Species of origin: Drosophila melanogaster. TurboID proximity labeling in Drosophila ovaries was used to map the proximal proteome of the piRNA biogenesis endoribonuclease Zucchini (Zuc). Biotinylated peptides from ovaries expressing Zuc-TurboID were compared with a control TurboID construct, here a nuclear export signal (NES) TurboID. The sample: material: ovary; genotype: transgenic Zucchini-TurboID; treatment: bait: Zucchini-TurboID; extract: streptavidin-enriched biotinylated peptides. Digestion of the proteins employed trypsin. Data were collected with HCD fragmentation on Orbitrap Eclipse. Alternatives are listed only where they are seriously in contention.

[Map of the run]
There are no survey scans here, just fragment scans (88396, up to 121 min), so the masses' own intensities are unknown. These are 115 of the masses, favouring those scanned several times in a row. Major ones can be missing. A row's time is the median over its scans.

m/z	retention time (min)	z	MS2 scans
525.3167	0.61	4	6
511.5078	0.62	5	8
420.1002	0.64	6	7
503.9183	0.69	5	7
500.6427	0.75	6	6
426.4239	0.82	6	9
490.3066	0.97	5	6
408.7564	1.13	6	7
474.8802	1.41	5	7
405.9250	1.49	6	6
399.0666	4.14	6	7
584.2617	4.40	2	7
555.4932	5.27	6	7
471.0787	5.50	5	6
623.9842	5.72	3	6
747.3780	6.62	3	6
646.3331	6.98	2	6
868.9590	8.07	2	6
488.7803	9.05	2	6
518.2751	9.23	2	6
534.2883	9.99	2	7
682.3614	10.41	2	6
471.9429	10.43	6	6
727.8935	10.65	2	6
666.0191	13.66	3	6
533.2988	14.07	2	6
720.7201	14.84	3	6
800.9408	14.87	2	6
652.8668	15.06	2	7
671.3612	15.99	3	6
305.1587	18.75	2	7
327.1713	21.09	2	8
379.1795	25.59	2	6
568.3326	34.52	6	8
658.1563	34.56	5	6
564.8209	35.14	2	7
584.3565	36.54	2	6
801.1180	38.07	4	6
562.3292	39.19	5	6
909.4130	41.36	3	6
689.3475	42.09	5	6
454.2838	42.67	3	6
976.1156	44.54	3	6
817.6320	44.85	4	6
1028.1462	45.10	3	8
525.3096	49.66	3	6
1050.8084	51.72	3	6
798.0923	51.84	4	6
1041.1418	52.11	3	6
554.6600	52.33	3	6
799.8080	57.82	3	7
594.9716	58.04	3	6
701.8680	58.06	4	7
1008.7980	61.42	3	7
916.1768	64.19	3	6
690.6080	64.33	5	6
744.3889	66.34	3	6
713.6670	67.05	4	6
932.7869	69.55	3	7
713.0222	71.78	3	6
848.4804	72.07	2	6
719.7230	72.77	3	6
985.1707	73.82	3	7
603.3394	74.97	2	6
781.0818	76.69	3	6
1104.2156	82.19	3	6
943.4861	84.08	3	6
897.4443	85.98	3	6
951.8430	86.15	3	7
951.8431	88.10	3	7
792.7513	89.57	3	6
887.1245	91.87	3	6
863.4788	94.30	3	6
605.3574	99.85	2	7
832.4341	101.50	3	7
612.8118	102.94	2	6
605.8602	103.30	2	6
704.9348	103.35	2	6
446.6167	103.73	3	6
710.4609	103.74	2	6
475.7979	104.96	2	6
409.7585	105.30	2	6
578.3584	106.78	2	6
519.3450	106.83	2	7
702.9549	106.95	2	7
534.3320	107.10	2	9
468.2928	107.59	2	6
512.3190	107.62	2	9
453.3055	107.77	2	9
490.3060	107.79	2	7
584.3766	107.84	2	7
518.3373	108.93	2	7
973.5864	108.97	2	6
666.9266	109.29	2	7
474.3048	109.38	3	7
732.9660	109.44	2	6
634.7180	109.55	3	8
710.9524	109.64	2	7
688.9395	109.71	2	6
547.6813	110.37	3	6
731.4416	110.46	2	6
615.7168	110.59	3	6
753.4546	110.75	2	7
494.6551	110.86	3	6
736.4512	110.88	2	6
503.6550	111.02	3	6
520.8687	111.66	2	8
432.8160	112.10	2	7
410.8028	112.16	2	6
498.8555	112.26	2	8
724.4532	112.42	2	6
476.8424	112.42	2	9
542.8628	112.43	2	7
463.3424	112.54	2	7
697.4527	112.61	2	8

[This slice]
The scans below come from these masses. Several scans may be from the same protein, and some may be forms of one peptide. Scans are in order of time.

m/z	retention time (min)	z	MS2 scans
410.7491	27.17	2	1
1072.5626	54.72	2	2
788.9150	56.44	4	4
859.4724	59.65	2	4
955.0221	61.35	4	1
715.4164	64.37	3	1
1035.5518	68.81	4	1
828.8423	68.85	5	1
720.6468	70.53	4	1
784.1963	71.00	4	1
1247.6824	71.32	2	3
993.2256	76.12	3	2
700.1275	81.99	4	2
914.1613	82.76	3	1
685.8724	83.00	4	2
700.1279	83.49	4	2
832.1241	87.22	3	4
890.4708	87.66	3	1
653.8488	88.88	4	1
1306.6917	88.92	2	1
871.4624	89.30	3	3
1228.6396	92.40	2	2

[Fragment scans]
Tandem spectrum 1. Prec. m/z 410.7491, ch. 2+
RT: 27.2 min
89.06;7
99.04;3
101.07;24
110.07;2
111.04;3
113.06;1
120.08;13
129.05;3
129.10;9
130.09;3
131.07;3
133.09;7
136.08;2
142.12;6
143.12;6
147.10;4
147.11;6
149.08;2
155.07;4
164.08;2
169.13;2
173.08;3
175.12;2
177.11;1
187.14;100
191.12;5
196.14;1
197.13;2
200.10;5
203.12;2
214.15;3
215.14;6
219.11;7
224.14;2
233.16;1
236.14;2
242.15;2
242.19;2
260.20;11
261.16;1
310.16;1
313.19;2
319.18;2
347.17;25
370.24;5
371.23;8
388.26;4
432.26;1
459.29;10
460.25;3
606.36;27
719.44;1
Candidate peptides:
1. TIFAQLK (0.99)
Protein: Alcohol dehydrogenase (Adh, P00334)
Peak assignments: 101.07: Imm-Q, 120.08: Imm-F, 129.10: y(1)-H2O, 130.09: y(1)-NH3, 147.11: y(1), 187.14: a(2), 191.12: internal FA-CO, 197.13: b(2)-H2O, 200.10: internal AQ, 214.15: internal QL-CO, 215.14: b(2), 219.11: internal FA, 233.16: internal IF-CO, 242.15: internal QL, 242.19: y(2)-H2O, 260.20: y(2), 261.16: internal IF, 313.19: internal AQL, 347.17: internal FAQ, 370.24: y(3)-H2O, 371.23: y(3)-NH3, 388.26: y(3), 459.29: y(4), 460.25: internal IFAQ, 606.36: y(5), 719.44: y(6)

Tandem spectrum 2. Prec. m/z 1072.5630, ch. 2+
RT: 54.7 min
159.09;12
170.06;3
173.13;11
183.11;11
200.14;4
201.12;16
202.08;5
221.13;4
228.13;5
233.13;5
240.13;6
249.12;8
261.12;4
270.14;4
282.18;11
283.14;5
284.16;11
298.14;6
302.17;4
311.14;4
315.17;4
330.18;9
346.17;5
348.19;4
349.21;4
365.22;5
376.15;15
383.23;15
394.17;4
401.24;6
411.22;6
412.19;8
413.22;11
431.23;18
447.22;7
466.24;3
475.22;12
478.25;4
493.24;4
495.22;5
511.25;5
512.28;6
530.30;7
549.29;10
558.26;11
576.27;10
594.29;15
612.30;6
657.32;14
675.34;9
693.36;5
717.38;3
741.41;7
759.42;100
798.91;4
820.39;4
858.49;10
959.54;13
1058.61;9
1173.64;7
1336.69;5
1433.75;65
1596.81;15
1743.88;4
Candidate peptides:
1. VTVTFYPYDVTVPIAETTK (0.99)
Protein: Alcohol dehydrogenase (Adh, P00334)
Peak assignments: 173.13: a(2), 183.11: b(2)-H2O, 201.12: b(2), 221.13: internal TF-CO, 233.13: internal YP-CO, 249.12: internal TF, 261.12: internal YP, 282.18: b(3)-H2O, 283.14: internal FY-CO, 284.16: internal TVT-H2O, 302.17: internal TVT, 311.14: internal FY, 330.18: internal VTF-H2O, 348.19: internal VTF, 349.21: y(3), 376.15: internal PYD, 383.23: b(4)-H2O, 394.17: internal TFY-H2O, 401.24: b(4), 411.22: internal PIAE, 412.19: internal TFY, 475.22: internal PYDV, 478.25: y(4), 511.25: internal VTFY, 530.30: b(5)-H2O, 549.29: y(5), 675.34: internal PYDVTV, 693.36: b(6)-H2O, 717.38: y(13) 2+, 741.41: y(7)-H2O, 759.42: y(7), 798.91: y(14) 2+, 858.49: y(8), 959.54: y(9), 1058.61: y(10), 1173.64: y(11), 1336.69: y(12), 1433.75: y(13), 1596.81: y(14), 1743.88: y(15)

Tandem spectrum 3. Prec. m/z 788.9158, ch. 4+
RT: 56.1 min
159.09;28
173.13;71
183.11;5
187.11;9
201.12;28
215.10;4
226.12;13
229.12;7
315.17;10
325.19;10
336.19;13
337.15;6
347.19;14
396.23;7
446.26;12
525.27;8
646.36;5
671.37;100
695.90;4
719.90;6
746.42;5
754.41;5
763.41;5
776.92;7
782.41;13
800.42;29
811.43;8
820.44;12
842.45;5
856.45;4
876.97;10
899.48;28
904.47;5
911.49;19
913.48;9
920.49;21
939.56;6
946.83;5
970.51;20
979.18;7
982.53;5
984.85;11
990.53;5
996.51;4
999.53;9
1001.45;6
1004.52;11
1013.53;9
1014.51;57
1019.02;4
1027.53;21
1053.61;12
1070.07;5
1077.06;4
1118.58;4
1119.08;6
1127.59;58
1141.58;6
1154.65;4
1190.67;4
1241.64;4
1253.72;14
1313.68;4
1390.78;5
Candidate peptides:
1. TVNPGITRTTLVHTFNSWLDVEPQVAEK (0.98)
Protein: a variant or close relative of Alcohol dehydrogenase (Adh, P00334)
Peak assignments: 159.09: Imm-W, 173.13: a(2), 183.11: b(2)-H2O, 187.11: internal DV-CO, 201.12: b(2), 215.10: internal DV, 226.12: internal PQ, 229.12: internal LD, 315.17: b(3), 325.19: internal PQV, 336.19: y(6) 2+, 347.19: y(3), 396.23: internal PQVA, 446.26: y(4), 525.27: internal PQVAE, 671.37: y(6), 695.90: b(13) 2+, 746.42: b(14) 2+, 782.41: y(7)-H2O, 800.42: y(7), 876.97: b(16) 2+, 899.48: y(8), 911.49: b(17)-H2O 2+, 920.49: b(17) 2+, 946.83: y(25) 3+, 984.85: y(26) 3+, 996.51: y(9)-H2O, 1004.52: b(18)-H2O 2+, 1013.53: b(18) 2+, 1014.51: y(9), 1070.07: b(19) 2+, 1118.58: b(20)-H2O 2+, 1119.08: b(20)-NH3 2+, 1127.59: y(10), 1154.65: b(11), 1241.64: b(22) 2+, 1253.72: b(12), 1313.68: y(11), 1390.78: b(13)

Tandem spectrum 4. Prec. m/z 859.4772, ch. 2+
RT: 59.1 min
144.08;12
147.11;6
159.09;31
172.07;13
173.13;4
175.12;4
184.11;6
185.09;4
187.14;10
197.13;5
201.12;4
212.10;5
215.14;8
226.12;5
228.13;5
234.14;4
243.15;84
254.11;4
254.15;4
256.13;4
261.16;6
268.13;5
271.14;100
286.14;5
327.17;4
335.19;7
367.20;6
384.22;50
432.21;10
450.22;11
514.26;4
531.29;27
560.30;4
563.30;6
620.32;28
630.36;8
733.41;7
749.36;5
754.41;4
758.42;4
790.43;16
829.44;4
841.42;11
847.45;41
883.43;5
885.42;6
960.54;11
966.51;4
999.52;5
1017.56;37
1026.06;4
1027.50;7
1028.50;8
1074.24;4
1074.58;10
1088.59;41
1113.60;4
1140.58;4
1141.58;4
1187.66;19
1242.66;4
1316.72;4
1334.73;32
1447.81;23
Candidate peptides:
1. [Carbamidomethyl]-NVIFVAGLGGIGLDTSK (0.85)
Protein: Alcohol dehydrogenase (Adh, P00334)
Peak assignments: 144.08: a(1), 147.11: y(1), 172.07: b(1), 228.13: internal VAG, 234.14: y(2), 243.15: a(2), 254.11: b(2)-NH3, 261.16: internal IF, 271.14: b(2), 286.14: internal GLD, 335.19: y(3), 367.20: b(3)-NH3, 384.22: b(3), 432.21: y(4)-H2O, 450.22: y(4), 514.26: b(4)-NH3, 531.29: b(4), 563.30: y(5), 620.32: y(6), 630.36: b(5), 733.41: y(7), 758.42: b(7), 790.43: y(8), 829.44: y(9)-H2O, 847.45: y(9), 960.54: y(10), 1017.56: y(11), 1088.59: y(12), 1187.66: y(13), 1316.72: y(14)-H2O, 1334.73: y(14), 1447.81: y(15)

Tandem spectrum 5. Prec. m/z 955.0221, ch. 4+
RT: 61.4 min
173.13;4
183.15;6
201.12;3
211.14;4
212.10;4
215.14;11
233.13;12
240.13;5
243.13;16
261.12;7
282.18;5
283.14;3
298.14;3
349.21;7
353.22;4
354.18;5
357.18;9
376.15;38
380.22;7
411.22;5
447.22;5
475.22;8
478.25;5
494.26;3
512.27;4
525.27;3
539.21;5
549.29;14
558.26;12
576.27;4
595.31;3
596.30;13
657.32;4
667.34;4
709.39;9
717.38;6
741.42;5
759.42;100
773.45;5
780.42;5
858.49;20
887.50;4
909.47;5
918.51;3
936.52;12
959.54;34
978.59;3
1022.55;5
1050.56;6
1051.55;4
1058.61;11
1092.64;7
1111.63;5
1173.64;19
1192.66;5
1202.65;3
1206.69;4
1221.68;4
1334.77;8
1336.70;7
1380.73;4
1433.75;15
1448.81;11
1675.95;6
Relative to scan 2, the neutral mass is about 1672.95 Da heavier. Shared peaks include scan 2's y(7), y(8), y(9), y(10), y(11), y(12), y(13) and y(13) 2+.
Candidate peptides:
1. IENPAAIAELKAINPKVTVTFYPYDVTVPIAETTK (0.99)
Protein: Alcohol dehydrogenase (Adh, P00334)
Peak assignments: 173.13: internal VT-CO, 183.15: internal PI-CO, 201.12: internal VT, 211.14: internal PI, 212.10: internal NP, 215.14: a(2), 233.13: internal YP-CO, 240.13: internal PAA, 243.13: b(2), 261.12: internal YP, 282.18: internal PIA, 283.14: internal NPA, 349.21: y(3), 353.22: internal PAAI, 354.18: internal NPAA, 357.18: b(3), 376.15: internal PYD, 380.22: y(7) 2+, 411.22: internal PIAE, 475.22: internal PYDV, 478.25: y(4), 512.27: internal PIAET, 525.27: b(5), 539.21: internal YPYD, 549.29: y(5), 576.27: internal PYDVT, 596.30: b(6), 709.39: b(7), 717.38: y(13) 2+, 741.42: y(7)-H2O, 759.42: y(7), 780.42: b(8), 858.49: y(8), 909.47: b(9), 959.54: y(9), 1022.55: b(10), 1058.61: y(10), 1173.64: y(11), 1192.66: b(22) 2+, 1221.68: b(12), 1334.77: b(13), 1336.70: y(12), 1433.75: y(13), 1448.81: b(14)

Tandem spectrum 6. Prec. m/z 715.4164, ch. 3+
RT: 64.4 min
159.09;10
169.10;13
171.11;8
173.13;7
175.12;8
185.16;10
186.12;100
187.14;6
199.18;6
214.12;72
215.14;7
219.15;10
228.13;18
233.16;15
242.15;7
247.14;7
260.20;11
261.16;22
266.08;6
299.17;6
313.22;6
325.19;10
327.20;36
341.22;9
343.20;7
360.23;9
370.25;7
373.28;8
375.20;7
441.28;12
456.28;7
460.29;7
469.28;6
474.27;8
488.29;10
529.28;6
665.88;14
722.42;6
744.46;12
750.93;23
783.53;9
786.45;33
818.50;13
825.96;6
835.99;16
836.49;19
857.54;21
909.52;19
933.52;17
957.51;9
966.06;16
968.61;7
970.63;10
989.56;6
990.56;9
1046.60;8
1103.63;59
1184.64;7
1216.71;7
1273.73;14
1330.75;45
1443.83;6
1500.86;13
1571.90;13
Relative to scan 4, the neutral mass is about 426.29 Da heavier. Moved by the same mass: scan 4's y(6) to 1046.60 (y(9) here), y(8) to 1216.71 (y(11) here), y(9) to 1273.73 (y(12) here), y(11) to 1443.83 (y(14) here).
Candidate peptides:
1. NVIFVAGLGGIGLDTSKELLK (0.99)
Protein: Alcohol dehydrogenase (Adh, P00334)
Peak assignments: 171.11: internal VA, 186.12: a(2), 187.14: y(3) 2+, 214.12: b(2), 219.15: internal FV-CO, 228.13: internal VAG, 233.16: internal IF-CO, 242.15: internal AGL, 247.14: internal FV, 260.20: y(2), 261.16: internal IF, 299.17: internal AGLG, 327.20: b(3), 341.22: internal VAGL, 360.23: internal VIF, 373.28: y(3), 375.20: internal FVAG, 474.27: b(4), 665.88: y(13) 2+, 722.42: y(14) 2+, 750.93: y(15) 2+, 786.45: y(16) 2+, 818.50: y(7), 835.99: y(17) 2+, 836.49: y(17) 2+ iso1, 909.52: y(18) 2+, 933.52: y(8), 966.06: y(19) 2+, 990.56: b(20)-H2O 2+, 1046.60: y(9), 1103.63: y(10), 1216.71: y(11), 1273.73: y(12), 1330.75: y(13), 1443.83: y(14), 1500.86: y(15), 1571.90: y(16)

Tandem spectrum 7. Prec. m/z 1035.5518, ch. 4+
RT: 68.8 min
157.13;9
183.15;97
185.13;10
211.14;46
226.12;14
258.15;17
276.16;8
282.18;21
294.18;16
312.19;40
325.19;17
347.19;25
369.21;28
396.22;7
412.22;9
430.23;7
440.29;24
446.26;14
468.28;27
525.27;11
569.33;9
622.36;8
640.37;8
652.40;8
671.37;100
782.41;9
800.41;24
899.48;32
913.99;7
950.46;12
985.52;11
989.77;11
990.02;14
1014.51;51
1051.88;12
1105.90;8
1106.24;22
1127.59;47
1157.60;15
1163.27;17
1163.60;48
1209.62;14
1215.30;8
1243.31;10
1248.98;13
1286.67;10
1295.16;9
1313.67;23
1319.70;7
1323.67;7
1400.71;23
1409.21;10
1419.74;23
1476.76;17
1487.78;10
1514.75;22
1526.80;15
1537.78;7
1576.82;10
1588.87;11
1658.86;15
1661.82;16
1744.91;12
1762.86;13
Relative to scan 3, the neutral mass is about 986.54 Da heavier. Shared peaks include scan 3's y(3), y(4), y(6), y(7), y(8), y(9), y(10) and y(11).
Candidate peptides:
1. LAPITGVTAYTVNPGITRTTLVHTFNSWLDVEPQVAEK (0.99)
Protein: a variant or close relative of Alcohol dehydrogenase (Adh, P00334)
Peak assignments: 157.13: a(2), 183.15: internal PI-CO, 185.13: b(2), 211.14: internal PI, 226.12: internal PQ, 258.15: y(2)-H2O, 276.16: y(2), 282.18: b(3), 294.18: internal PIT-H2O, 312.19: internal PIT, 325.19: internal PQV, 347.19: y(3), 369.21: internal PITG, 396.22: internal PQVA, 412.22: internal TVNP, 446.26: y(4), 468.28: internal PITGV, 525.27: internal PQVAE, 569.33: internal PITGVT, 652.40: b(7), 671.37: y(6), 782.41: y(7)-H2O, 800.41: y(7), 899.48: y(8), 950.46: y(16) 2+, 1014.51: y(9), 1105.90: y(29) 3+, 1106.24: y(29) 3+ iso1, 1127.59: y(10), 1157.60: y(20) 2+, 1163.27: y(31) 3+, 1163.60: y(31) 3+ iso1, 1215.30: y(33) 3+, 1248.98: y(34) 3+, 1286.67: y(35) 3+, 1313.67: y(11), 1400.71: y(12), 1419.74: y(25) 2+, 1476.76: y(26) 2+, 1514.75: y(13), 1576.82: y(28) 2+, 1661.82: y(14), 1762.86: y(15)

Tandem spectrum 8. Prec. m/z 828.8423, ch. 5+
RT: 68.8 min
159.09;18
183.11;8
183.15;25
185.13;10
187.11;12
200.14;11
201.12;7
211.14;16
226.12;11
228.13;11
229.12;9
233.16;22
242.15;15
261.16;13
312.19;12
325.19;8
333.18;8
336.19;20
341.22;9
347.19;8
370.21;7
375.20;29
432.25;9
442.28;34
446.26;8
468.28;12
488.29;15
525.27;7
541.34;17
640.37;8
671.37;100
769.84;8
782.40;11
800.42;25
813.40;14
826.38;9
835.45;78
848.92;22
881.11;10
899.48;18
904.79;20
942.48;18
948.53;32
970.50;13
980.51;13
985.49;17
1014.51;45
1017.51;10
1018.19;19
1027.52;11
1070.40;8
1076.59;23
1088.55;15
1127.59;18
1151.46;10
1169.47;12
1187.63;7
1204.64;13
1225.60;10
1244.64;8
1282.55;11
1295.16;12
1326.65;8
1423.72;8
Candidate peptides:
1. LAPITGVTAYTVNPGITRTTLVHTFNSWLDVEPQVAEK at M+1 (0.55)
Protein: a variant or close relative of Alcohol dehydrogenase (Adh, P00334), if the peptide is right
Peak assignments: 159.09: Imm-W, 185.13: b(2), 312.19: internal PIT, 325.19: internal PQV, 336.19: y(6) 2+, 347.19: y(3), 446.26: y(4), 468.28: internal PITGV, 525.27: internal PQVAE, 671.37: y(6), 782.40: y(7)-H2O, 800.42: y(7), 899.48: y(8), 1014.51: y(9), 1127.59: y(10)

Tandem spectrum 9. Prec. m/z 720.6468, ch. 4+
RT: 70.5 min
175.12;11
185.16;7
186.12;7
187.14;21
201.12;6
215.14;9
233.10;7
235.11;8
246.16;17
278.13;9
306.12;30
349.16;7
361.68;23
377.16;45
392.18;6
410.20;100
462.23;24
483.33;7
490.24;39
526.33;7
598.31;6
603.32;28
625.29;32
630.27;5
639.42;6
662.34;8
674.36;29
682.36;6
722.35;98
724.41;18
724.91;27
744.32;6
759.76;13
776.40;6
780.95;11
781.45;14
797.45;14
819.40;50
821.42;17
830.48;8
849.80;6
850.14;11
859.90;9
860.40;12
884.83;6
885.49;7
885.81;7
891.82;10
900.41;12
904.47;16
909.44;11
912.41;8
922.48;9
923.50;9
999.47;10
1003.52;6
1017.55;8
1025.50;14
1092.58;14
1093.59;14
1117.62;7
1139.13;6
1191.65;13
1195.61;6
Candidate peptides:
1. TIFAQLKTVDVLINGAGILDDHQIER (0.90)
Protein: Alcohol dehydrogenase (Adh, P00334)
Peak assignments: 175.12: y(1), 187.14: a(2), 215.14: b(2), 598.31: y(10) 2+, 662.34: y(12) 2+, 682.36: y(5), 912.41: y(7), 1025.50: y(8), 1117.62: b(10), 1195.61: y(10)

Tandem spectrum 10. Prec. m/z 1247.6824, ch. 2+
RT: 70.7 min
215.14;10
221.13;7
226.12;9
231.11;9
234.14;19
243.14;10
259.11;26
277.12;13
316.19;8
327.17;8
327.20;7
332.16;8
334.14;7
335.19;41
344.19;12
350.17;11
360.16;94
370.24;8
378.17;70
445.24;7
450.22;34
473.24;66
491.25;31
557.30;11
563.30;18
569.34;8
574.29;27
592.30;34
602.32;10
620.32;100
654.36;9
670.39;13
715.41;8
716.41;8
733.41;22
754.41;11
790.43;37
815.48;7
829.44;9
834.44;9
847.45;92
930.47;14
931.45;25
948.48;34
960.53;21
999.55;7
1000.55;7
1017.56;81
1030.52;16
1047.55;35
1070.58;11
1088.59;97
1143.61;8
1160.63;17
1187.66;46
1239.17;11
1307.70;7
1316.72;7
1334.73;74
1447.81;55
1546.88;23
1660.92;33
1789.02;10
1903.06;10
Compared with scan 4, this peptide measures about 776.41 Da heavier. Recurring here: scan 4's y(8), y(9), y(10), y(11), y(12), y(13), y(14) and y(15). Moved by the same mass: that scan's b(1) to 948.48 (b(8) here), b(2) to 1047.55 (b(9) here), b(3) to 1160.63 (b(10) here), b(4) to 1307.70 (b(11) here).
Candidate peptides:
1. [Acetyl]-SFTLTNKNVIFVAGLGGIGLDTSK (0.99)
Protein: Alcohol dehydrogenase (Adh, P00334)
Peak assignments: 215.14: internal TL, 234.14: y(2), 243.14: internal NK, 259.11: b(2)-H2O, 277.12: b(2), 316.19: internal TLT, 327.20: internal NVI, 335.19: y(3), 344.19: internal TNK, 350.17: a(3), 360.16: b(3)-H2O, 378.17: b(3), 450.22: y(4), 473.24: b(4)-H2O, 491.25: b(4), 563.30: y(5), 574.29: b(5)-H2O, 592.30: b(5), 602.32: y(6)-H2O, 620.32: y(6), 733.41: y(7), 790.43: y(8), 829.44: y(9)-H2O, 834.44: b(7), 847.45: y(9), 930.47: b(8)-H2O, 931.45: b(8)-NH3, 948.48: b(8), 960.53: y(10), 999.55: y(11)-H2O, 1000.55: y(11)-H2O iso1, 1017.56: y(11), 1030.52: b(9)-NH3, 1047.55: b(9), 1070.58: y(12)-H2O, 1088.59: y(12), 1143.61: b(10)-NH3, 1160.63: b(10), 1187.66: y(13), 1239.17: parent-NH3 2+, 1307.70: b(11), 1316.72: y(14)-H2O, 1334.73: y(14), 1447.81: y(15), 1546.88: y(16), 1660.92: y(17), 1789.02: y(18), 1903.06: y(19)

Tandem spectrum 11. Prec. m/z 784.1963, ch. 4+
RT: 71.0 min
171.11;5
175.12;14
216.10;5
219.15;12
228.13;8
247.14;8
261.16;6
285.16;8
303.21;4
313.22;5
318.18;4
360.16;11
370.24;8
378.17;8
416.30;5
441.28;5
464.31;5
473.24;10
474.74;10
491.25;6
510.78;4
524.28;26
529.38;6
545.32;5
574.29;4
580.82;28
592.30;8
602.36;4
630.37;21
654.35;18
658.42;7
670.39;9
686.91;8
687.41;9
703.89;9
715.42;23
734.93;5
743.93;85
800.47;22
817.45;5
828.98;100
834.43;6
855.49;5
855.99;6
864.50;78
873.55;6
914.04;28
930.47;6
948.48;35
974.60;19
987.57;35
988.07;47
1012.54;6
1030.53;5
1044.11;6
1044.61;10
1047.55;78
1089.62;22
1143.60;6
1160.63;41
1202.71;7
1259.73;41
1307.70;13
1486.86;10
Relative to scan 10, the neutral mass is about 639.41 Da heavier. Shared peaks include scan 10's b(3), b(4), b(5), b(7), b(8), b(9), b(10) and b(11). Shifted by that mass: scan 10's y(2) to 873.55 (y(7) here), y(3) to 974.60 (y(8) here), y(4) to 1089.62 (y(9) here), y(5) to 1202.71 (y(10) here), y(6) to 1259.73 (y(11) here).
Candidate peptides:
1. [Acetyl]-SFTLTNKNVIFVAGLGGIGLDTSKELLKR (0.99)
Protein: Alcohol dehydrogenase (Adh, P00334)
Peak assignments: 171.11: internal VA, 175.12: y(1), 216.10: internal TN, 219.15: internal FV-CO, 228.13: internal VAG, 247.14: internal FV, 261.16: internal IF, 285.16: internal GLGG, 303.21: y(2), 318.18: internal FVA, 360.16: b(3)-H2O, 378.17: b(3), 416.30: y(3), 473.24: b(4)-H2O, 474.74: b(8) 2+, 491.25: b(4), 524.28: b(9) 2+, 529.38: y(4), 545.32: y(9) 2+, 574.29: b(5)-H2O, 580.82: b(10) 2+, 592.30: b(5), 630.37: y(11) 2+, 654.35: b(11) 2+, 658.42: y(5), 686.91: y(12) 2+, 687.41: y(12) 2+ iso1, 703.89: b(12) 2+, 715.42: y(13) 2+, 734.93: y(14)-H2O 2+, 743.93: y(14) 2+, 800.47: y(15) 2+, 828.98: y(16) 2+, 834.43: b(7), 855.99: y(17)-NH3 2+, 864.50: y(17) 2+, 873.55: y(7), 914.04: y(18) 2+, 930.47: b(8)-H2O, 948.48: b(8), 974.60: y(8), 987.57: y(19) 2+, 988.07: y(19) 2+ iso1, 1030.53: b(9)-NH3, 1044.11: y(20) 2+, 1044.61: y(20) 2+ iso1, 1047.55: b(9), 1089.62: y(9), 1143.60: b(10)-NH3, 1160.63: b(10), 1202.71: y(10), 1259.73: y(11), 1307.70: b(11), 1486.86: y(14)

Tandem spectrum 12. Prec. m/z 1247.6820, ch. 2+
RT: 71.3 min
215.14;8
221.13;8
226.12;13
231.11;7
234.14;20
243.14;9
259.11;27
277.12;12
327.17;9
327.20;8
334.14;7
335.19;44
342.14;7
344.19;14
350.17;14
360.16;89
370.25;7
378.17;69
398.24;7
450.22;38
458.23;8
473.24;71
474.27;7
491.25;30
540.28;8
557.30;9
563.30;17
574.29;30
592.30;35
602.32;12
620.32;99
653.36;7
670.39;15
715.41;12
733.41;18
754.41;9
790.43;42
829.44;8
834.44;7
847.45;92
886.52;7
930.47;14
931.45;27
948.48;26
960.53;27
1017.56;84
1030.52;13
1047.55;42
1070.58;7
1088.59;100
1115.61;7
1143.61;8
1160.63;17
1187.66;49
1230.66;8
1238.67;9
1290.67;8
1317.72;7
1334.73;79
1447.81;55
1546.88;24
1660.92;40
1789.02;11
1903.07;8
The same precursor as scan 10. Recurring here: scan 10's y(12), y(13), y(14), y(15), y(16), y(17), y(18) and y(19).
Candidate peptides:
1. [Acetyl]-SFTLTNKNVIFVAGLGGIGLDTSK (0.99)
Protein: Alcohol dehydrogenase (Adh, P00334)
Peak assignments: 215.14: internal TL, 234.14: y(2), 243.14: internal NK, 259.11: b(2)-H2O, 277.12: b(2), 327.20: internal NVI, 335.19: y(3), 344.19: internal TNK, 350.17: a(3), 360.16: b(3)-H2O, 378.17: b(3), 450.22: y(4), 458.23: internal TNKN, 473.24: b(4)-H2O, 474.27: internal NVIF, 491.25: b(4), 563.30: y(5), 574.29: b(5)-H2O, 592.30: b(5), 602.32: y(6)-H2O, 620.32: y(6), 733.41: y(7), 790.43: y(8), 829.44: y(9)-H2O, 834.44: b(7), 847.45: y(9), 930.47: b(8)-H2O, 931.45: b(8)-NH3, 948.48: b(8), 960.53: y(10), 1017.56: y(11), 1030.52: b(9)-NH3, 1047.55: b(9), 1070.58: y(12)-H2O, 1088.59: y(12), 1143.61: b(10)-NH3, 1160.63: b(10), 1187.66: y(13), 1238.67: parent-H2O 2+, 1290.67: b(11)-NH3, 1334.73: y(14), 1447.81: y(15), 1546.88: y(16), 1660.92: y(17), 1789.02: y(18), 1903.07: y(19)

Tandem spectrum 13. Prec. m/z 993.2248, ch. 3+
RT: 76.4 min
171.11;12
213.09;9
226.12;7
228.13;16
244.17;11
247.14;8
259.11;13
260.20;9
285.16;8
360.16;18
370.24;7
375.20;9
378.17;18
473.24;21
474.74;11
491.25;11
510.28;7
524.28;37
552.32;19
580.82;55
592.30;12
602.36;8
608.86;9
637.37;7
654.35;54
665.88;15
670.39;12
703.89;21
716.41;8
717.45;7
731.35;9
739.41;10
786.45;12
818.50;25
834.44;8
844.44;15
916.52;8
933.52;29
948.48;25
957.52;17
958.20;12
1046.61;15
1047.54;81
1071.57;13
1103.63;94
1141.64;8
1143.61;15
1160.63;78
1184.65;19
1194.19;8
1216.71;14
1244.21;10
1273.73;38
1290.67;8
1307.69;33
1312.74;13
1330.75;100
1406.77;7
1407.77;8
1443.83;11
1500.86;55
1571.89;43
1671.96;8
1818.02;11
Against scan 11, this peptide measures about 156.10 Da lighter. Recurring here: that scan's b(8) 2+, b(9), b(9) 2+, b(10), b(10) 2+, b(11), b(11) 2+ and b(12) 2+. Moved by the same mass: scan 11's y(3) to 260.20 (y(2) here), y(7) to 717.45 (y(6) here), y(8) to 818.50 (y(7) here), y(9) to 933.52 (y(8) here), y(10) to 1046.61 (y(9) here).
Candidate peptides:
1. [Acetyl]-SFTLTNKNVIFVAGLGGIGLDTSKELLK (0.90)
Protein: Alcohol dehydrogenase (Adh, P00334)
Peak assignments: 171.11: internal VA, 228.13: internal VAG, 247.14: internal FV, 259.11: b(2)-H2O, 260.20: y(2), 285.16: internal GLGG, 360.16: b(3)-H2O, 375.20: internal FVAG, 378.17: b(3), 473.24: b(4)-H2O, 474.74: b(8) 2+, 491.25: b(4), 524.28: b(9) 2+, 552.32: y(10) 2+, 580.82: b(10) 2+, 592.30: b(5), 608.86: y(11) 2+, 637.37: y(12) 2+, 654.35: b(11) 2+, 665.88: y(13) 2+, 703.89: b(12) 2+, 717.45: y(6), 739.41: b(13) 2+, 786.45: y(16) 2+, 818.50: y(7), 834.44: b(7), 933.52: y(8), 948.48: b(8), 957.52: b(19)-H2O 2+, 1046.61: y(9), 1047.54: b(9), 1103.63: y(10), 1143.61: b(10)-NH3, 1160.63: b(10), 1216.71: y(11), 1244.21: y(24) 2+, 1273.73: y(12), 1290.67: b(11)-NH3, 1307.69: b(11), 1312.74: y(13)-H2O, 1330.75: y(13), 1406.77: b(12), 1407.77: b(27)-NH3 2+, 1443.83: y(14), 1500.86: y(15), 1571.89: y(16), 1818.02: y(18)

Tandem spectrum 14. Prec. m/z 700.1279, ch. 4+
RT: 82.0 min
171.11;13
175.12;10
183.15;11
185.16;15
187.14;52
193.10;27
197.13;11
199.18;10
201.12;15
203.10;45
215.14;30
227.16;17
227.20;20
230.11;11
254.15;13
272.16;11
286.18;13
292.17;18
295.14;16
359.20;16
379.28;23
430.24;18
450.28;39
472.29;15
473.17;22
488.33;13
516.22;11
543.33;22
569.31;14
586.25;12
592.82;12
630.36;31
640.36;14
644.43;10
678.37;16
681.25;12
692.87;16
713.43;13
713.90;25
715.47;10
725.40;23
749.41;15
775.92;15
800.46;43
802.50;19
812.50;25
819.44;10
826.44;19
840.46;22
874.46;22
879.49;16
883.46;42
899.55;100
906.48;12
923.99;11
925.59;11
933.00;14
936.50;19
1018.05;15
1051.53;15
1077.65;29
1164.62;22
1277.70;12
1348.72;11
Candidate peptides:
1. TIAVNYTGLVNTTTAILDFWDK[Carbamidomethyl]RK (0.65)
2. TIAVNYTGLVNTTTAILDFWDKRK[Carbamidomethyl] (0.10)
Protein: Alcohol dehydrogenase (Adh, P00334), if the peptide is right
Peak assignments under the best match: 187.14: a(2), 197.13: b(2)-H2O, 215.14: b(2), 254.15: internal TGL-H2O, 272.16: internal TGL, 286.18: b(3), 488.33: y(3), 725.40: y(11) 2+, 775.92: y(12) 2+, 826.44: y(13) 2+, 874.46: y(14)-H2O 2+, 883.46: y(14) 2+, 923.99: y(15)-H2O 2+, 933.00: y(15) 2+, 936.50: y(6), 1018.05: y(17) 2+, 1051.53: y(7), 1164.62: y(8), 1277.70: y(9), 1348.72: b(13)

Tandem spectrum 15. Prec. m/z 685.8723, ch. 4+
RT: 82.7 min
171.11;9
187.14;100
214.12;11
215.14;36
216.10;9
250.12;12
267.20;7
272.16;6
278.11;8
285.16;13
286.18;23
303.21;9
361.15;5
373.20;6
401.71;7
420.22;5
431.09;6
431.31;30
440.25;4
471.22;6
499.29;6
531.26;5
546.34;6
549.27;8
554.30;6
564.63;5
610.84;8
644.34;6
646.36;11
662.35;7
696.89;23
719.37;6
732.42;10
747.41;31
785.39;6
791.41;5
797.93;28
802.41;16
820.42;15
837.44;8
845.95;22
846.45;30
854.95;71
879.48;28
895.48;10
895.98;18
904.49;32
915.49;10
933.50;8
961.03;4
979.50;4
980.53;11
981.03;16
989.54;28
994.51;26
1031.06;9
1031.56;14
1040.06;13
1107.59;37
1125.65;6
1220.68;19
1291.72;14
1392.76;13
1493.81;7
Candidate peptides:
1. TIAVNYTGLVNTTTAILDFWDKRK (0.99)
Protein: Alcohol dehydrogenase (Adh, P00334)
Peak assignments: 171.11: internal AV, 187.14: a(2), 214.12: internal VN, 215.14: b(2), 216.10: internal NT, 250.12: internal NY-CO, 272.16: internal TGL, 278.11: internal NY, 285.16: internal AVN, 286.18: b(3), 303.21: y(2), 431.31: y(3), 440.25: y(6) 2+, 499.29: b(5), 546.34: y(4), 554.30: y(8) 2+, 610.84: y(9) 2+, 644.34: b(6)-H2O, 646.36: y(10) 2+, 662.35: b(6), 696.89: y(11) 2+, 732.42: y(5), 747.41: y(12) 2+, 797.93: y(13) 2+, 802.41: b(8)-H2O, 820.42: b(8), 845.95: y(14)-H2O 2+, 846.45: y(14)-NH3 2+, 854.95: y(14) 2+, 879.48: y(6), 895.48: y(15)-H2O 2+, 895.98: y(15)-NH3 2+, 904.49: y(15) 2+, 915.49: b(9)-H2O, 933.50: b(9), 961.03: y(16) 2+, 980.53: y(17)-H2O 2+, 981.03: y(17)-NH3 2+, 989.54: y(17) 2+, 994.51: y(7), 1031.06: y(18)-H2O 2+, 1031.56: y(18)-NH3 2+, 1040.06: y(18) 2+, 1107.59: y(8), 1220.68: y(9), 1291.72: y(10), 1392.76: y(11), 1493.81: y(12)

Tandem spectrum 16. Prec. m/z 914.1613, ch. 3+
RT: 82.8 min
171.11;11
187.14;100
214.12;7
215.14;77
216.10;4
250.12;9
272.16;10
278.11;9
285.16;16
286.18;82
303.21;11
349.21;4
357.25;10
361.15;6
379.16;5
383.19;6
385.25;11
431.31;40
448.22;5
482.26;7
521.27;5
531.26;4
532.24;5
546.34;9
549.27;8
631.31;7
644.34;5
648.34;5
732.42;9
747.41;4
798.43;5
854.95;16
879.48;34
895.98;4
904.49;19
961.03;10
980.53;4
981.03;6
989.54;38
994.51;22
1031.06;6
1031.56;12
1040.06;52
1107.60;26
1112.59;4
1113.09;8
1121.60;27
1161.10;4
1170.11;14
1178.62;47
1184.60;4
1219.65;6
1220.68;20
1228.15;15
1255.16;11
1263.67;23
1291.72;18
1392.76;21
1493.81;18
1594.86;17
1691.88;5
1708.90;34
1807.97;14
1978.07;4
The same neutral mass as scan 15, at another charge and at about the same time. Shared peaks include that scan's y(11), y(12), y(12) 2+, y(14) 2+, y(15) 2+, y(16) 2+, y(17) 2+ and y(18) 2+.
Candidate peptides:
1. TIAVNYTGLVNTTTAILDFWDKRK (0.99)
Protein: Alcohol dehydrogenase (Adh, P00334)
Peak assignments: 171.11: internal AV, 187.14: a(2), 214.12: internal VN, 215.14: b(2), 216.10: internal NT, 250.12: internal NY-CO, 272.16: internal TGL, 278.11: internal NY, 285.16: internal AVN, 286.18: b(3), 303.21: y(2), 357.25: a(4), 361.15: internal NYT-H2O, 379.16: internal NYT, 385.25: b(4), 431.31: y(3), 448.22: internal AVNY, 482.26: b(5)-NH3, 546.34: y(4), 644.34: b(6)-H2O, 732.42: y(5), 747.41: y(12) 2+, 854.95: y(14) 2+, 879.48: y(6), 895.98: y(15)-NH3 2+, 904.49: y(15) 2+, 961.03: y(16) 2+, 980.53: y(17)-H2O 2+, 981.03: y(17)-NH3 2+, 989.54: y(17) 2+, 994.51: y(7), 1031.06: y(18)-H2O 2+, 1031.56: y(18)-NH3 2+, 1040.06: y(18) 2+, 1107.60: y(8), 1112.59: y(19)-H2O 2+, 1113.09: y(19)-NH3 2+, 1121.60: y(19) 2+, 1170.11: y(20)-NH3 2+, 1178.62: y(20) 2+, 1220.68: y(9), 1228.15: y(21) 2+, 1255.16: y(22)-NH3 2+, 1263.67: y(22) 2+, 1291.72: y(10), 1392.76: y(11), 1493.81: y(12), 1594.86: y(13), 1691.88: y(14)-NH3, 1708.90: y(14), 1807.97: y(15), 1978.07: y(17)

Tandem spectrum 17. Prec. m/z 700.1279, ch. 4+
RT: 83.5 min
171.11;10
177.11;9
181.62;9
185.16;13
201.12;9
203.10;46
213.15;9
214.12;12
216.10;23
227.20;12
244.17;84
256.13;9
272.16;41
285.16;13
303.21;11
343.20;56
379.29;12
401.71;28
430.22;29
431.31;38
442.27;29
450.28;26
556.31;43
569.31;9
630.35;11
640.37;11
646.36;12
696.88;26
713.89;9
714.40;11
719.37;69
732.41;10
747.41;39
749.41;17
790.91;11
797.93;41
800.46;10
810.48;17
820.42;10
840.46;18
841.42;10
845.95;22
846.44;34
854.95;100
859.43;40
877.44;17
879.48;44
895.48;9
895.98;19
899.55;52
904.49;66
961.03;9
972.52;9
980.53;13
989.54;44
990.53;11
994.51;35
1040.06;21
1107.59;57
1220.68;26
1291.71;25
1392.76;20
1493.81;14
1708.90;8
Relative to scan 16, the neutral mass is about 57.02 Da heavier. The peaks in common include that scan's y(12), y(12) 2+, y(14), y(14) 2+, y(15) 2+, y(16) 2+, y(17) 2+ and y(18) 2+. Shifted by that mass: that scan's b(2) to 272.16, b(3) to 343.20, b(4) to 442.27.
Candidate peptides:
1. [Carbamidomethyl]-TIAVNYTGLVNTTTAILDFWDKRK (0.70)
Protein: Alcohol dehydrogenase (Adh, P00334), if the peptide is right
Peak assignments: 171.11: internal AV, 203.10: internal TT, 214.12: internal VN, 216.10: internal NT, 244.17: a(2), 272.16: b(2), 285.16: internal AVN, 303.21: y(2), 343.20: b(3), 431.31: y(3), 442.27: b(4), 556.31: b(5), 646.36: y(10) 2+, 696.88: y(11) 2+, 714.40: y(5)-H2O, 719.37: b(6), 732.41: y(5), 747.41: y(12) 2+, 797.93: y(13) 2+, 820.42: b(7), 845.95: y(14)-H2O 2+, 846.44: y(14)-NH3 2+, 854.95: y(14) 2+, 859.43: b(8)-H2O, 877.44: b(8), 879.48: y(6), 895.48: y(15)-H2O 2+, 895.98: y(15)-NH3 2+, 904.49: y(15) 2+, 961.03: y(16) 2+, 972.52: b(9)-H2O, 980.53: y(17)-H2O 2+, 989.54: y(17) 2+, 990.53: b(9), 994.51: y(7), 1040.06: y(18) 2+, 1107.59: y(8), 1220.68: y(9), 1291.71: y(10), 1392.76: y(11), 1493.81: y(12), 1708.90: y(14)

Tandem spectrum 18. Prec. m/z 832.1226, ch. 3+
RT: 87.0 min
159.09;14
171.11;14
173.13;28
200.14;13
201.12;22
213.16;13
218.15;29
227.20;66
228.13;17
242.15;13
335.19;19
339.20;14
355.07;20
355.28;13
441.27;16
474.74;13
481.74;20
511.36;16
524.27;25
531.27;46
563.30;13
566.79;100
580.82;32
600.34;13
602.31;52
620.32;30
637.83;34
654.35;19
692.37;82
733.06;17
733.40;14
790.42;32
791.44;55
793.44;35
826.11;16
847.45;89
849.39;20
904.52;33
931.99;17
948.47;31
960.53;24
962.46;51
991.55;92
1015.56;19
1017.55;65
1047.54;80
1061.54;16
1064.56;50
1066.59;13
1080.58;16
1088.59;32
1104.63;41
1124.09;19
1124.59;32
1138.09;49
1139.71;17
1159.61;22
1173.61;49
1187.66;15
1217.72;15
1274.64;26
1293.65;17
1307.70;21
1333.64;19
Same neutral mass as scan 12, in a different charge state, but 16 min later. The peaks in common include scan 12's y(6), y(7), y(8), y(9), y(10), y(11), y(12) and y(13).
Candidate peptides:
1. [Acetyl]-SFTLTNKNVIFVAGLGGIGLDTSK (0.55)
2. SFTLTNK[Acetyl]NVIFVAGLGGIGLDTSK (0.10)
Protein: Alcohol dehydrogenase (Adh, P00334), if the peptide is right
Peak assignments under the best match: 159.09: y(3)-H2O 2+, 228.13: internal VAG, 242.15: internal AGL, 335.19: y(3), 474.74: b(8) 2+, 524.27: b(9) 2+, 563.30: y(5), 580.82: b(10) 2+, 602.31: y(6)-H2O, 620.32: y(6), 654.35: b(11) 2+, 733.40: y(7), 790.42: y(8), 826.11: parent-H2O 3+, 847.45: y(9), 948.47: b(8), 960.53: y(10), 1017.55: y(11), 1047.54: b(9), 1080.58: b(21) 2+, 1088.59: y(12), 1187.66: y(13), 1307.70: b(11)

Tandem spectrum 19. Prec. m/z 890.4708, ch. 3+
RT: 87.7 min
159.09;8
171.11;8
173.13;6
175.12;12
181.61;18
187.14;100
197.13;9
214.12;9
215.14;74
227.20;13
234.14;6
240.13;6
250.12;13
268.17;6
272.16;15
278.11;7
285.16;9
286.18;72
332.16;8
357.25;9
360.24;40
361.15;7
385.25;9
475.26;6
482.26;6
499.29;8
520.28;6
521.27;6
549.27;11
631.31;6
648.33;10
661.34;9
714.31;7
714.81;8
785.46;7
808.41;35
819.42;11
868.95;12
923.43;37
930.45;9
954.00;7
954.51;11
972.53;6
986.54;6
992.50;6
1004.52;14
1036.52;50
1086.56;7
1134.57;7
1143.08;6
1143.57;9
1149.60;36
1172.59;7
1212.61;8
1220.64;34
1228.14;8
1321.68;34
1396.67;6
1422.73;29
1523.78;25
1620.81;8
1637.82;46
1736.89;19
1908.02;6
Compared with scan 15, the neutral mass is about 71.07 Da lighter. Recurring here: that scan's b(2), b(3) and b(5). Shifted by that mass: scan 15's y(3) to 360.24 (y(2) here), y(4) to 475.26 (y(3) here), y(5) to 661.34 (y(4) here), y(6) to 808.41 (y(5) here), y(7) to 923.43 (y(6) here).
Candidate peptides:
1. TIAVNYTGLVNTTTAILDFWDK[Carbamidomethyl]R (0.75)
Protein: Alcohol dehydrogenase (Adh, P00334), if the peptide is right
Peak assignments: 159.09: Imm-W, 171.11: internal AV, 175.12: y(1), 187.14: a(2), 197.13: b(2)-H2O, 214.12: internal VN, 215.14: b(2), 250.12: internal NY-CO, 268.17: b(3)-H2O, 272.16: internal TGL, 278.11: internal NY, 285.16: internal AVN, 286.18: b(3), 357.25: a(4), 360.24: y(2), 385.25: b(4), 475.26: y(3), 482.26: b(5)-NH3, 499.29: b(5), 661.34: y(4), 808.41: y(5), 819.42: y(13) 2+, 868.95: y(14) 2+, 923.43: y(6), 954.00: y(16) 2+, 954.51: y(16) 2+ iso1, 1004.52: y(17) 2+, 1036.52: y(7), 1134.57: y(19)-NH3 2+, 1143.08: y(19) 2+, 1149.60: y(8), 1220.64: y(9), 1228.14: y(21) 2+, 1321.68: y(10), 1422.73: y(11), 1523.78: y(12), 1620.81: y(13)-NH3, 1637.82: y(13), 1736.89: y(14)

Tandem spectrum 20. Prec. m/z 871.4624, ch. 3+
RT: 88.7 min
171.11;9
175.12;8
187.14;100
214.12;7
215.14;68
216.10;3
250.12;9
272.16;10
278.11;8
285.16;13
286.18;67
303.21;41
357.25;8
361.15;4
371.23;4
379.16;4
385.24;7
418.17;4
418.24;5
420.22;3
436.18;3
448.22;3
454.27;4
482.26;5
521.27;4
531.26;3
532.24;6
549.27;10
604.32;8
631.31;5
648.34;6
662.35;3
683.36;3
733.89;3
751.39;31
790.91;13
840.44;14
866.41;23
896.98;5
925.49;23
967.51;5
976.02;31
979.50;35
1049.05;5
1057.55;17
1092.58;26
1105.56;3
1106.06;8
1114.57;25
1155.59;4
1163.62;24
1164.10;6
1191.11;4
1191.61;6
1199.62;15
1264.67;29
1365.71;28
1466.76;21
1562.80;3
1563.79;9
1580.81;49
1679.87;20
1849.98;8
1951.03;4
Compared with scan 15, the neutral mass is about 128.09 Da lighter. Recurring here: scan 15's b(2), b(3) and b(6). Moved by the same mass: scan 15's y(2) to 175.12 (y(1) here), y(3) to 303.21 (y(2) here), y(4) to 418.24 (y(3) here), y(5) to 604.32 (y(4) here), y(6) to 751.39 (y(5) here).
Candidate peptides:
1. TIAVNYTGLVNTTTAILDFWDKR (0.99)
Protein: Alcohol dehydrogenase (Adh, P00334)
Peak assignments: 171.11: internal AV, 175.12: y(1), 187.14: a(2), 214.12: internal VN, 215.14: b(2), 216.10: internal NT, 250.12: internal NY-CO, 272.16: internal TGL, 278.11: internal NY, 285.16: internal AVN, 286.18: b(3), 303.21: y(2), 357.25: a(4), 361.15: internal NYT-H2O, 371.23: internal TGLV, 379.16: internal NYT, 385.24: b(4), 418.24: y(3), 436.18: internal NYTG, 448.22: internal AVNY, 482.26: b(5)-NH3, 604.32: y(4), 662.35: b(6), 683.36: y(11) 2+, 733.89: y(12) 2+, 751.39: y(5), 790.91: y(13) 2+, 840.44: y(14) 2+, 866.41: y(6), 896.98: y(15) 2+, 925.49: y(16) 2+, 967.51: y(17)-NH3 2+, 976.02: y(17) 2+, 979.50: y(7), 1049.05: y(18)-NH3 2+, 1057.55: y(18) 2+, 1092.58: y(8), 1105.56: y(19)-H2O 2+, 1106.06: y(19)-NH3 2+, 1114.57: y(19) 2+, 1155.59: y(20)-NH3 2+, 1163.62: y(9), 1164.10: y(20) 2+, 1191.11: y(21)-NH3 2+, 1191.61: y(21)-NH3 2+ iso1, 1199.62: y(21) 2+, 1264.67: y(10), 1365.71: y(11), 1466.76: y(12), 1562.80: y(13)-H2O, 1563.79: y(13)-NH3, 1580.81: y(13), 1679.87: y(14), 1849.98: y(16), 1951.03: y(17)

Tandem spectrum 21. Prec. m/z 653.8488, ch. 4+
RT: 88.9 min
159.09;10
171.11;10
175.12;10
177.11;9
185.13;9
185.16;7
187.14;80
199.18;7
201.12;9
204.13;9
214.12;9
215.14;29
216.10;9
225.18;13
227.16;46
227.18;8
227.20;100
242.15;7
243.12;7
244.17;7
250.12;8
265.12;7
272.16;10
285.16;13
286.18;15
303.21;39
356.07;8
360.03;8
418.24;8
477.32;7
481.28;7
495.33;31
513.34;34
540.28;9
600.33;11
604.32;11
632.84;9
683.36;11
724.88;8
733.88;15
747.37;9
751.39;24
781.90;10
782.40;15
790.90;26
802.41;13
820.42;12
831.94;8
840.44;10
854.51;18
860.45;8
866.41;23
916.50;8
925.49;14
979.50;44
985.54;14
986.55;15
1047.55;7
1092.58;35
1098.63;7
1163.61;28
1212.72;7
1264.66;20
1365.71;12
Same neutral mass as scan 20, in a different charge state and at about the same time. The peaks in common include scan 20's y(9), y(10), y(11), y(11) 2+, y(12) 2+, y(13) 2+, y(14) 2+ and y(16) 2+.
Candidate peptides:
1. TIAVNYTGLVNTTTAILDFWDKR (0.99)
Protein: Alcohol dehydrogenase (Adh, P00334)
Peak assignments: 159.09: Imm-W, 171.11: internal AV, 175.12: y(1), 185.13: internal IA, 187.14: a(2), 199.18: internal IL-CO, 214.12: internal VN, 215.14: b(2), 216.10: internal NT, 227.18: internal IL, 265.12: internal YT, 272.16: internal TGL, 285.16: internal AVN, 286.18: b(3), 303.21: y(2), 418.24: y(3), 481.28: b(5)-H2O, 604.32: y(4), 632.84: y(10) 2+, 683.36: y(11) 2+, 724.88: y(12)-H2O 2+, 733.88: y(12) 2+, 751.39: y(5), 781.90: y(13)-H2O 2+, 782.40: y(13)-NH3 2+, 790.90: y(13) 2+, 802.41: b(8)-H2O, 820.42: b(8), 840.44: y(14) 2+, 866.41: y(6), 925.49: y(16) 2+, 979.50: y(7), 1092.58: y(8), 1163.61: y(9), 1264.66: y(10), 1365.71: y(11)

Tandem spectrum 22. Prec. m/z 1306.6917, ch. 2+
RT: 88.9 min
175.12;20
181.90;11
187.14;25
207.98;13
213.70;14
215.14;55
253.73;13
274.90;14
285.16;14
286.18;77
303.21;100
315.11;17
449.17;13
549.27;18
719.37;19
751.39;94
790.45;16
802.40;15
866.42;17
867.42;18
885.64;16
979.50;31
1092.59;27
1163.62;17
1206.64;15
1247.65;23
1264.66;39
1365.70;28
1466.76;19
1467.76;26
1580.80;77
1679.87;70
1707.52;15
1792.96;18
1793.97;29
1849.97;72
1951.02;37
The same neutral mass as scan 21, in a different charge state and at about the same time. The peaks in common include scan 21's y(2), y(5), y(6), y(7), y(8), y(9), y(10) and y(11).
Candidate peptides:
1. TIAVNYTGLVNTTTAILDFWDKR (0.99)
Protein: Alcohol dehydrogenase (Adh, P00334)
Peak assignments: 175.12: y(1), 187.14: a(2), 215.14: b(2), 285.16: internal AVN, 286.18: b(3), 303.21: y(2), 751.39: y(5), 802.40: b(8)-H2O, 866.42: y(6), 867.42: y(6) iso1, 979.50: y(7), 1092.59: y(8), 1163.62: y(9), 1264.66: y(10), 1365.70: y(11), 1466.76: y(12), 1467.76: y(12) iso1, 1580.80: y(13), 1679.87: y(14), 1792.96: y(15), 1793.97: y(15) iso1, 1849.97: y(16), 1951.02: y(17)

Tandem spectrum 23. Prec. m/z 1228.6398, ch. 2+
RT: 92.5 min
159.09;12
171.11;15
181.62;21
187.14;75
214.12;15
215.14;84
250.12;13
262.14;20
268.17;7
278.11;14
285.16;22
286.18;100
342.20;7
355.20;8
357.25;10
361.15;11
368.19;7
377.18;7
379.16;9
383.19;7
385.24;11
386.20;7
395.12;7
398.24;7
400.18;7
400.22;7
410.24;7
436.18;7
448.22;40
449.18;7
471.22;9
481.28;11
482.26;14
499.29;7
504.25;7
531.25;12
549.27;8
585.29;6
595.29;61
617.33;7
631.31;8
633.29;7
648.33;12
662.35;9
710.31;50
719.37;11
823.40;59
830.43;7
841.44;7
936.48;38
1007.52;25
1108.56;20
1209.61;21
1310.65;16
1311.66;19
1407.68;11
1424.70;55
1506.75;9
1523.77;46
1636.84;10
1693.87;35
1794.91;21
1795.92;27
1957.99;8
Compared with scan 20, this peptide measures about 156.10 Da lighter. Shared peaks include scan 20's b(2), b(3), b(4) and b(6). Moved by the same mass: that scan's y(3) to 262.14 (y(2) here), y(4) to 448.22 (y(3) here), y(5) to 595.29 (y(4) here), y(6) to 710.31 (y(5) here), y(7) to 823.40 (y(6) here).
Candidate peptides:
1. TIAVNYTGLVNTTTAILDFWDK (0.99)
Protein: Alcohol dehydrogenase (Adh, P00334)
Peak assignments: 159.09: Imm-W, 171.11: internal AV, 187.14: a(2), 214.12: internal VN, 215.14: b(2), 250.12: internal NY-CO, 262.14: y(2), 268.17: b(3)-H2O, 278.11: internal NY, 285.16: internal AVN, 286.18: b(3), 342.20: internal ILD, 357.25: a(4), 361.15: internal NYT-H2O, 377.18: internal VNY, 379.16: internal NYT, 385.24: b(4), 398.24: internal IAVN, 436.18: internal NYTG, 448.22: y(3), 449.18: internal DFW, 481.28: b(5)-H2O, 482.26: b(5)-NH3, 499.29: b(5), 595.29: y(4), 662.35: b(6), 710.31: y(5), 823.40: y(6), 936.48: y(7), 1007.52: y(8), 1108.56: y(9), 1209.61: y(10), 1310.65: y(11), 1311.66: y(11) iso1, 1407.68: y(12)-NH3, 1424.70: y(12), 1506.75: y(13)-NH3, 1523.77: y(13), 1693.87: y(15), 1794.91: y(16), 1795.92: y(16) iso1, 1957.99: y(17)

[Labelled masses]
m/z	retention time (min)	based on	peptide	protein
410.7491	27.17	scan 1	TIFAQLK	Adh
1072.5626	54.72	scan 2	VTVTFYPYDVTVPIAETTK	Adh
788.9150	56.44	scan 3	TVNPGITRTTLVHTFNSWLDVEPQVAEK	a variant or close relative of Adh
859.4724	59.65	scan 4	[Carbamidomethyl]-NVIFVAGLGGIGLDTSK	Adh
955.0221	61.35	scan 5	IENPAAIAELKAINPKVTVTFYPYDVTVPIAETTK	Adh
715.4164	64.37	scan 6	NVIFVAGLGGIGLDTSKELLK	Adh
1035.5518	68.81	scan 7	LAPITGVTAYTVNPGITRTTLVHTFNSWLDVEPQVAEK	a variant or close relative of Adh
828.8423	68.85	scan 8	LAPITGVTAYTVNPGITRTTLVHTFNSWLDVEPQVAEK at M+1 (uncertain)	a variant or close relative of Adh, if the peptide is right
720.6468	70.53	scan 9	TIFAQLKTVDVLINGAGILDDHQIER	Adh
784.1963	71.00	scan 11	[Acetyl]-SFTLTNKNVIFVAGLGGIGLDTSKELLKR	Adh
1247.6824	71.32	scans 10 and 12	[Acetyl]-SFTLTNKNVIFVAGLGGIGLDTSK	Adh
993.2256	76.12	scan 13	[Acetyl]-SFTLTNKNVIFVAGLGGIGLDTSKELLK	Adh
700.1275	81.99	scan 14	TIAVNYTGLVNTTTAILDFWDK[Carbamidomethyl]RK (uncertain)	Adh, if the peptide is right
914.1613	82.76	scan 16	TIAVNYTGLVNTTTAILDFWDKRK	Adh
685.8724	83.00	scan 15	TIAVNYTGLVNTTTAILDFWDKRK	Adh
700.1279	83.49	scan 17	[Carbamidomethyl]-TIAVNYTGLVNTTTAILDFWDKRK (uncertain)	Adh, if the peptide is right
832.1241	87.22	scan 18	[Acetyl]-SFTLTNKNVIFVAGLGGIGLDTSK (uncertain)	Adh, if the peptide is right
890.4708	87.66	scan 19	TIAVNYTGLVNTTTAILDFWDK[Carbamidomethyl]R (uncertain)	Adh, if the peptide is right
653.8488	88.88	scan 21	TIAVNYTGLVNTTTAILDFWDKR	Adh
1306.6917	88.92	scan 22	TIAVNYTGLVNTTTAILDFWDKR	Adh
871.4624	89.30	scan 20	TIAVNYTGLVNTTTAILDFWDKR	Adh
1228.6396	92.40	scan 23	TIAVNYTGLVNTTTAILDFWDK	Adh

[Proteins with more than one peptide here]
- Scans 1, 2, 3, 4, 5, 6, 7, 9, 10, 11, 12, 13, 15, 16, 20, 21, 22 and 23: 14 peptides of Alcohol dehydrogenase (Adh, P00334) or of its close relatives. Scans 8, 14, 17, 18 and 19 may belong here too.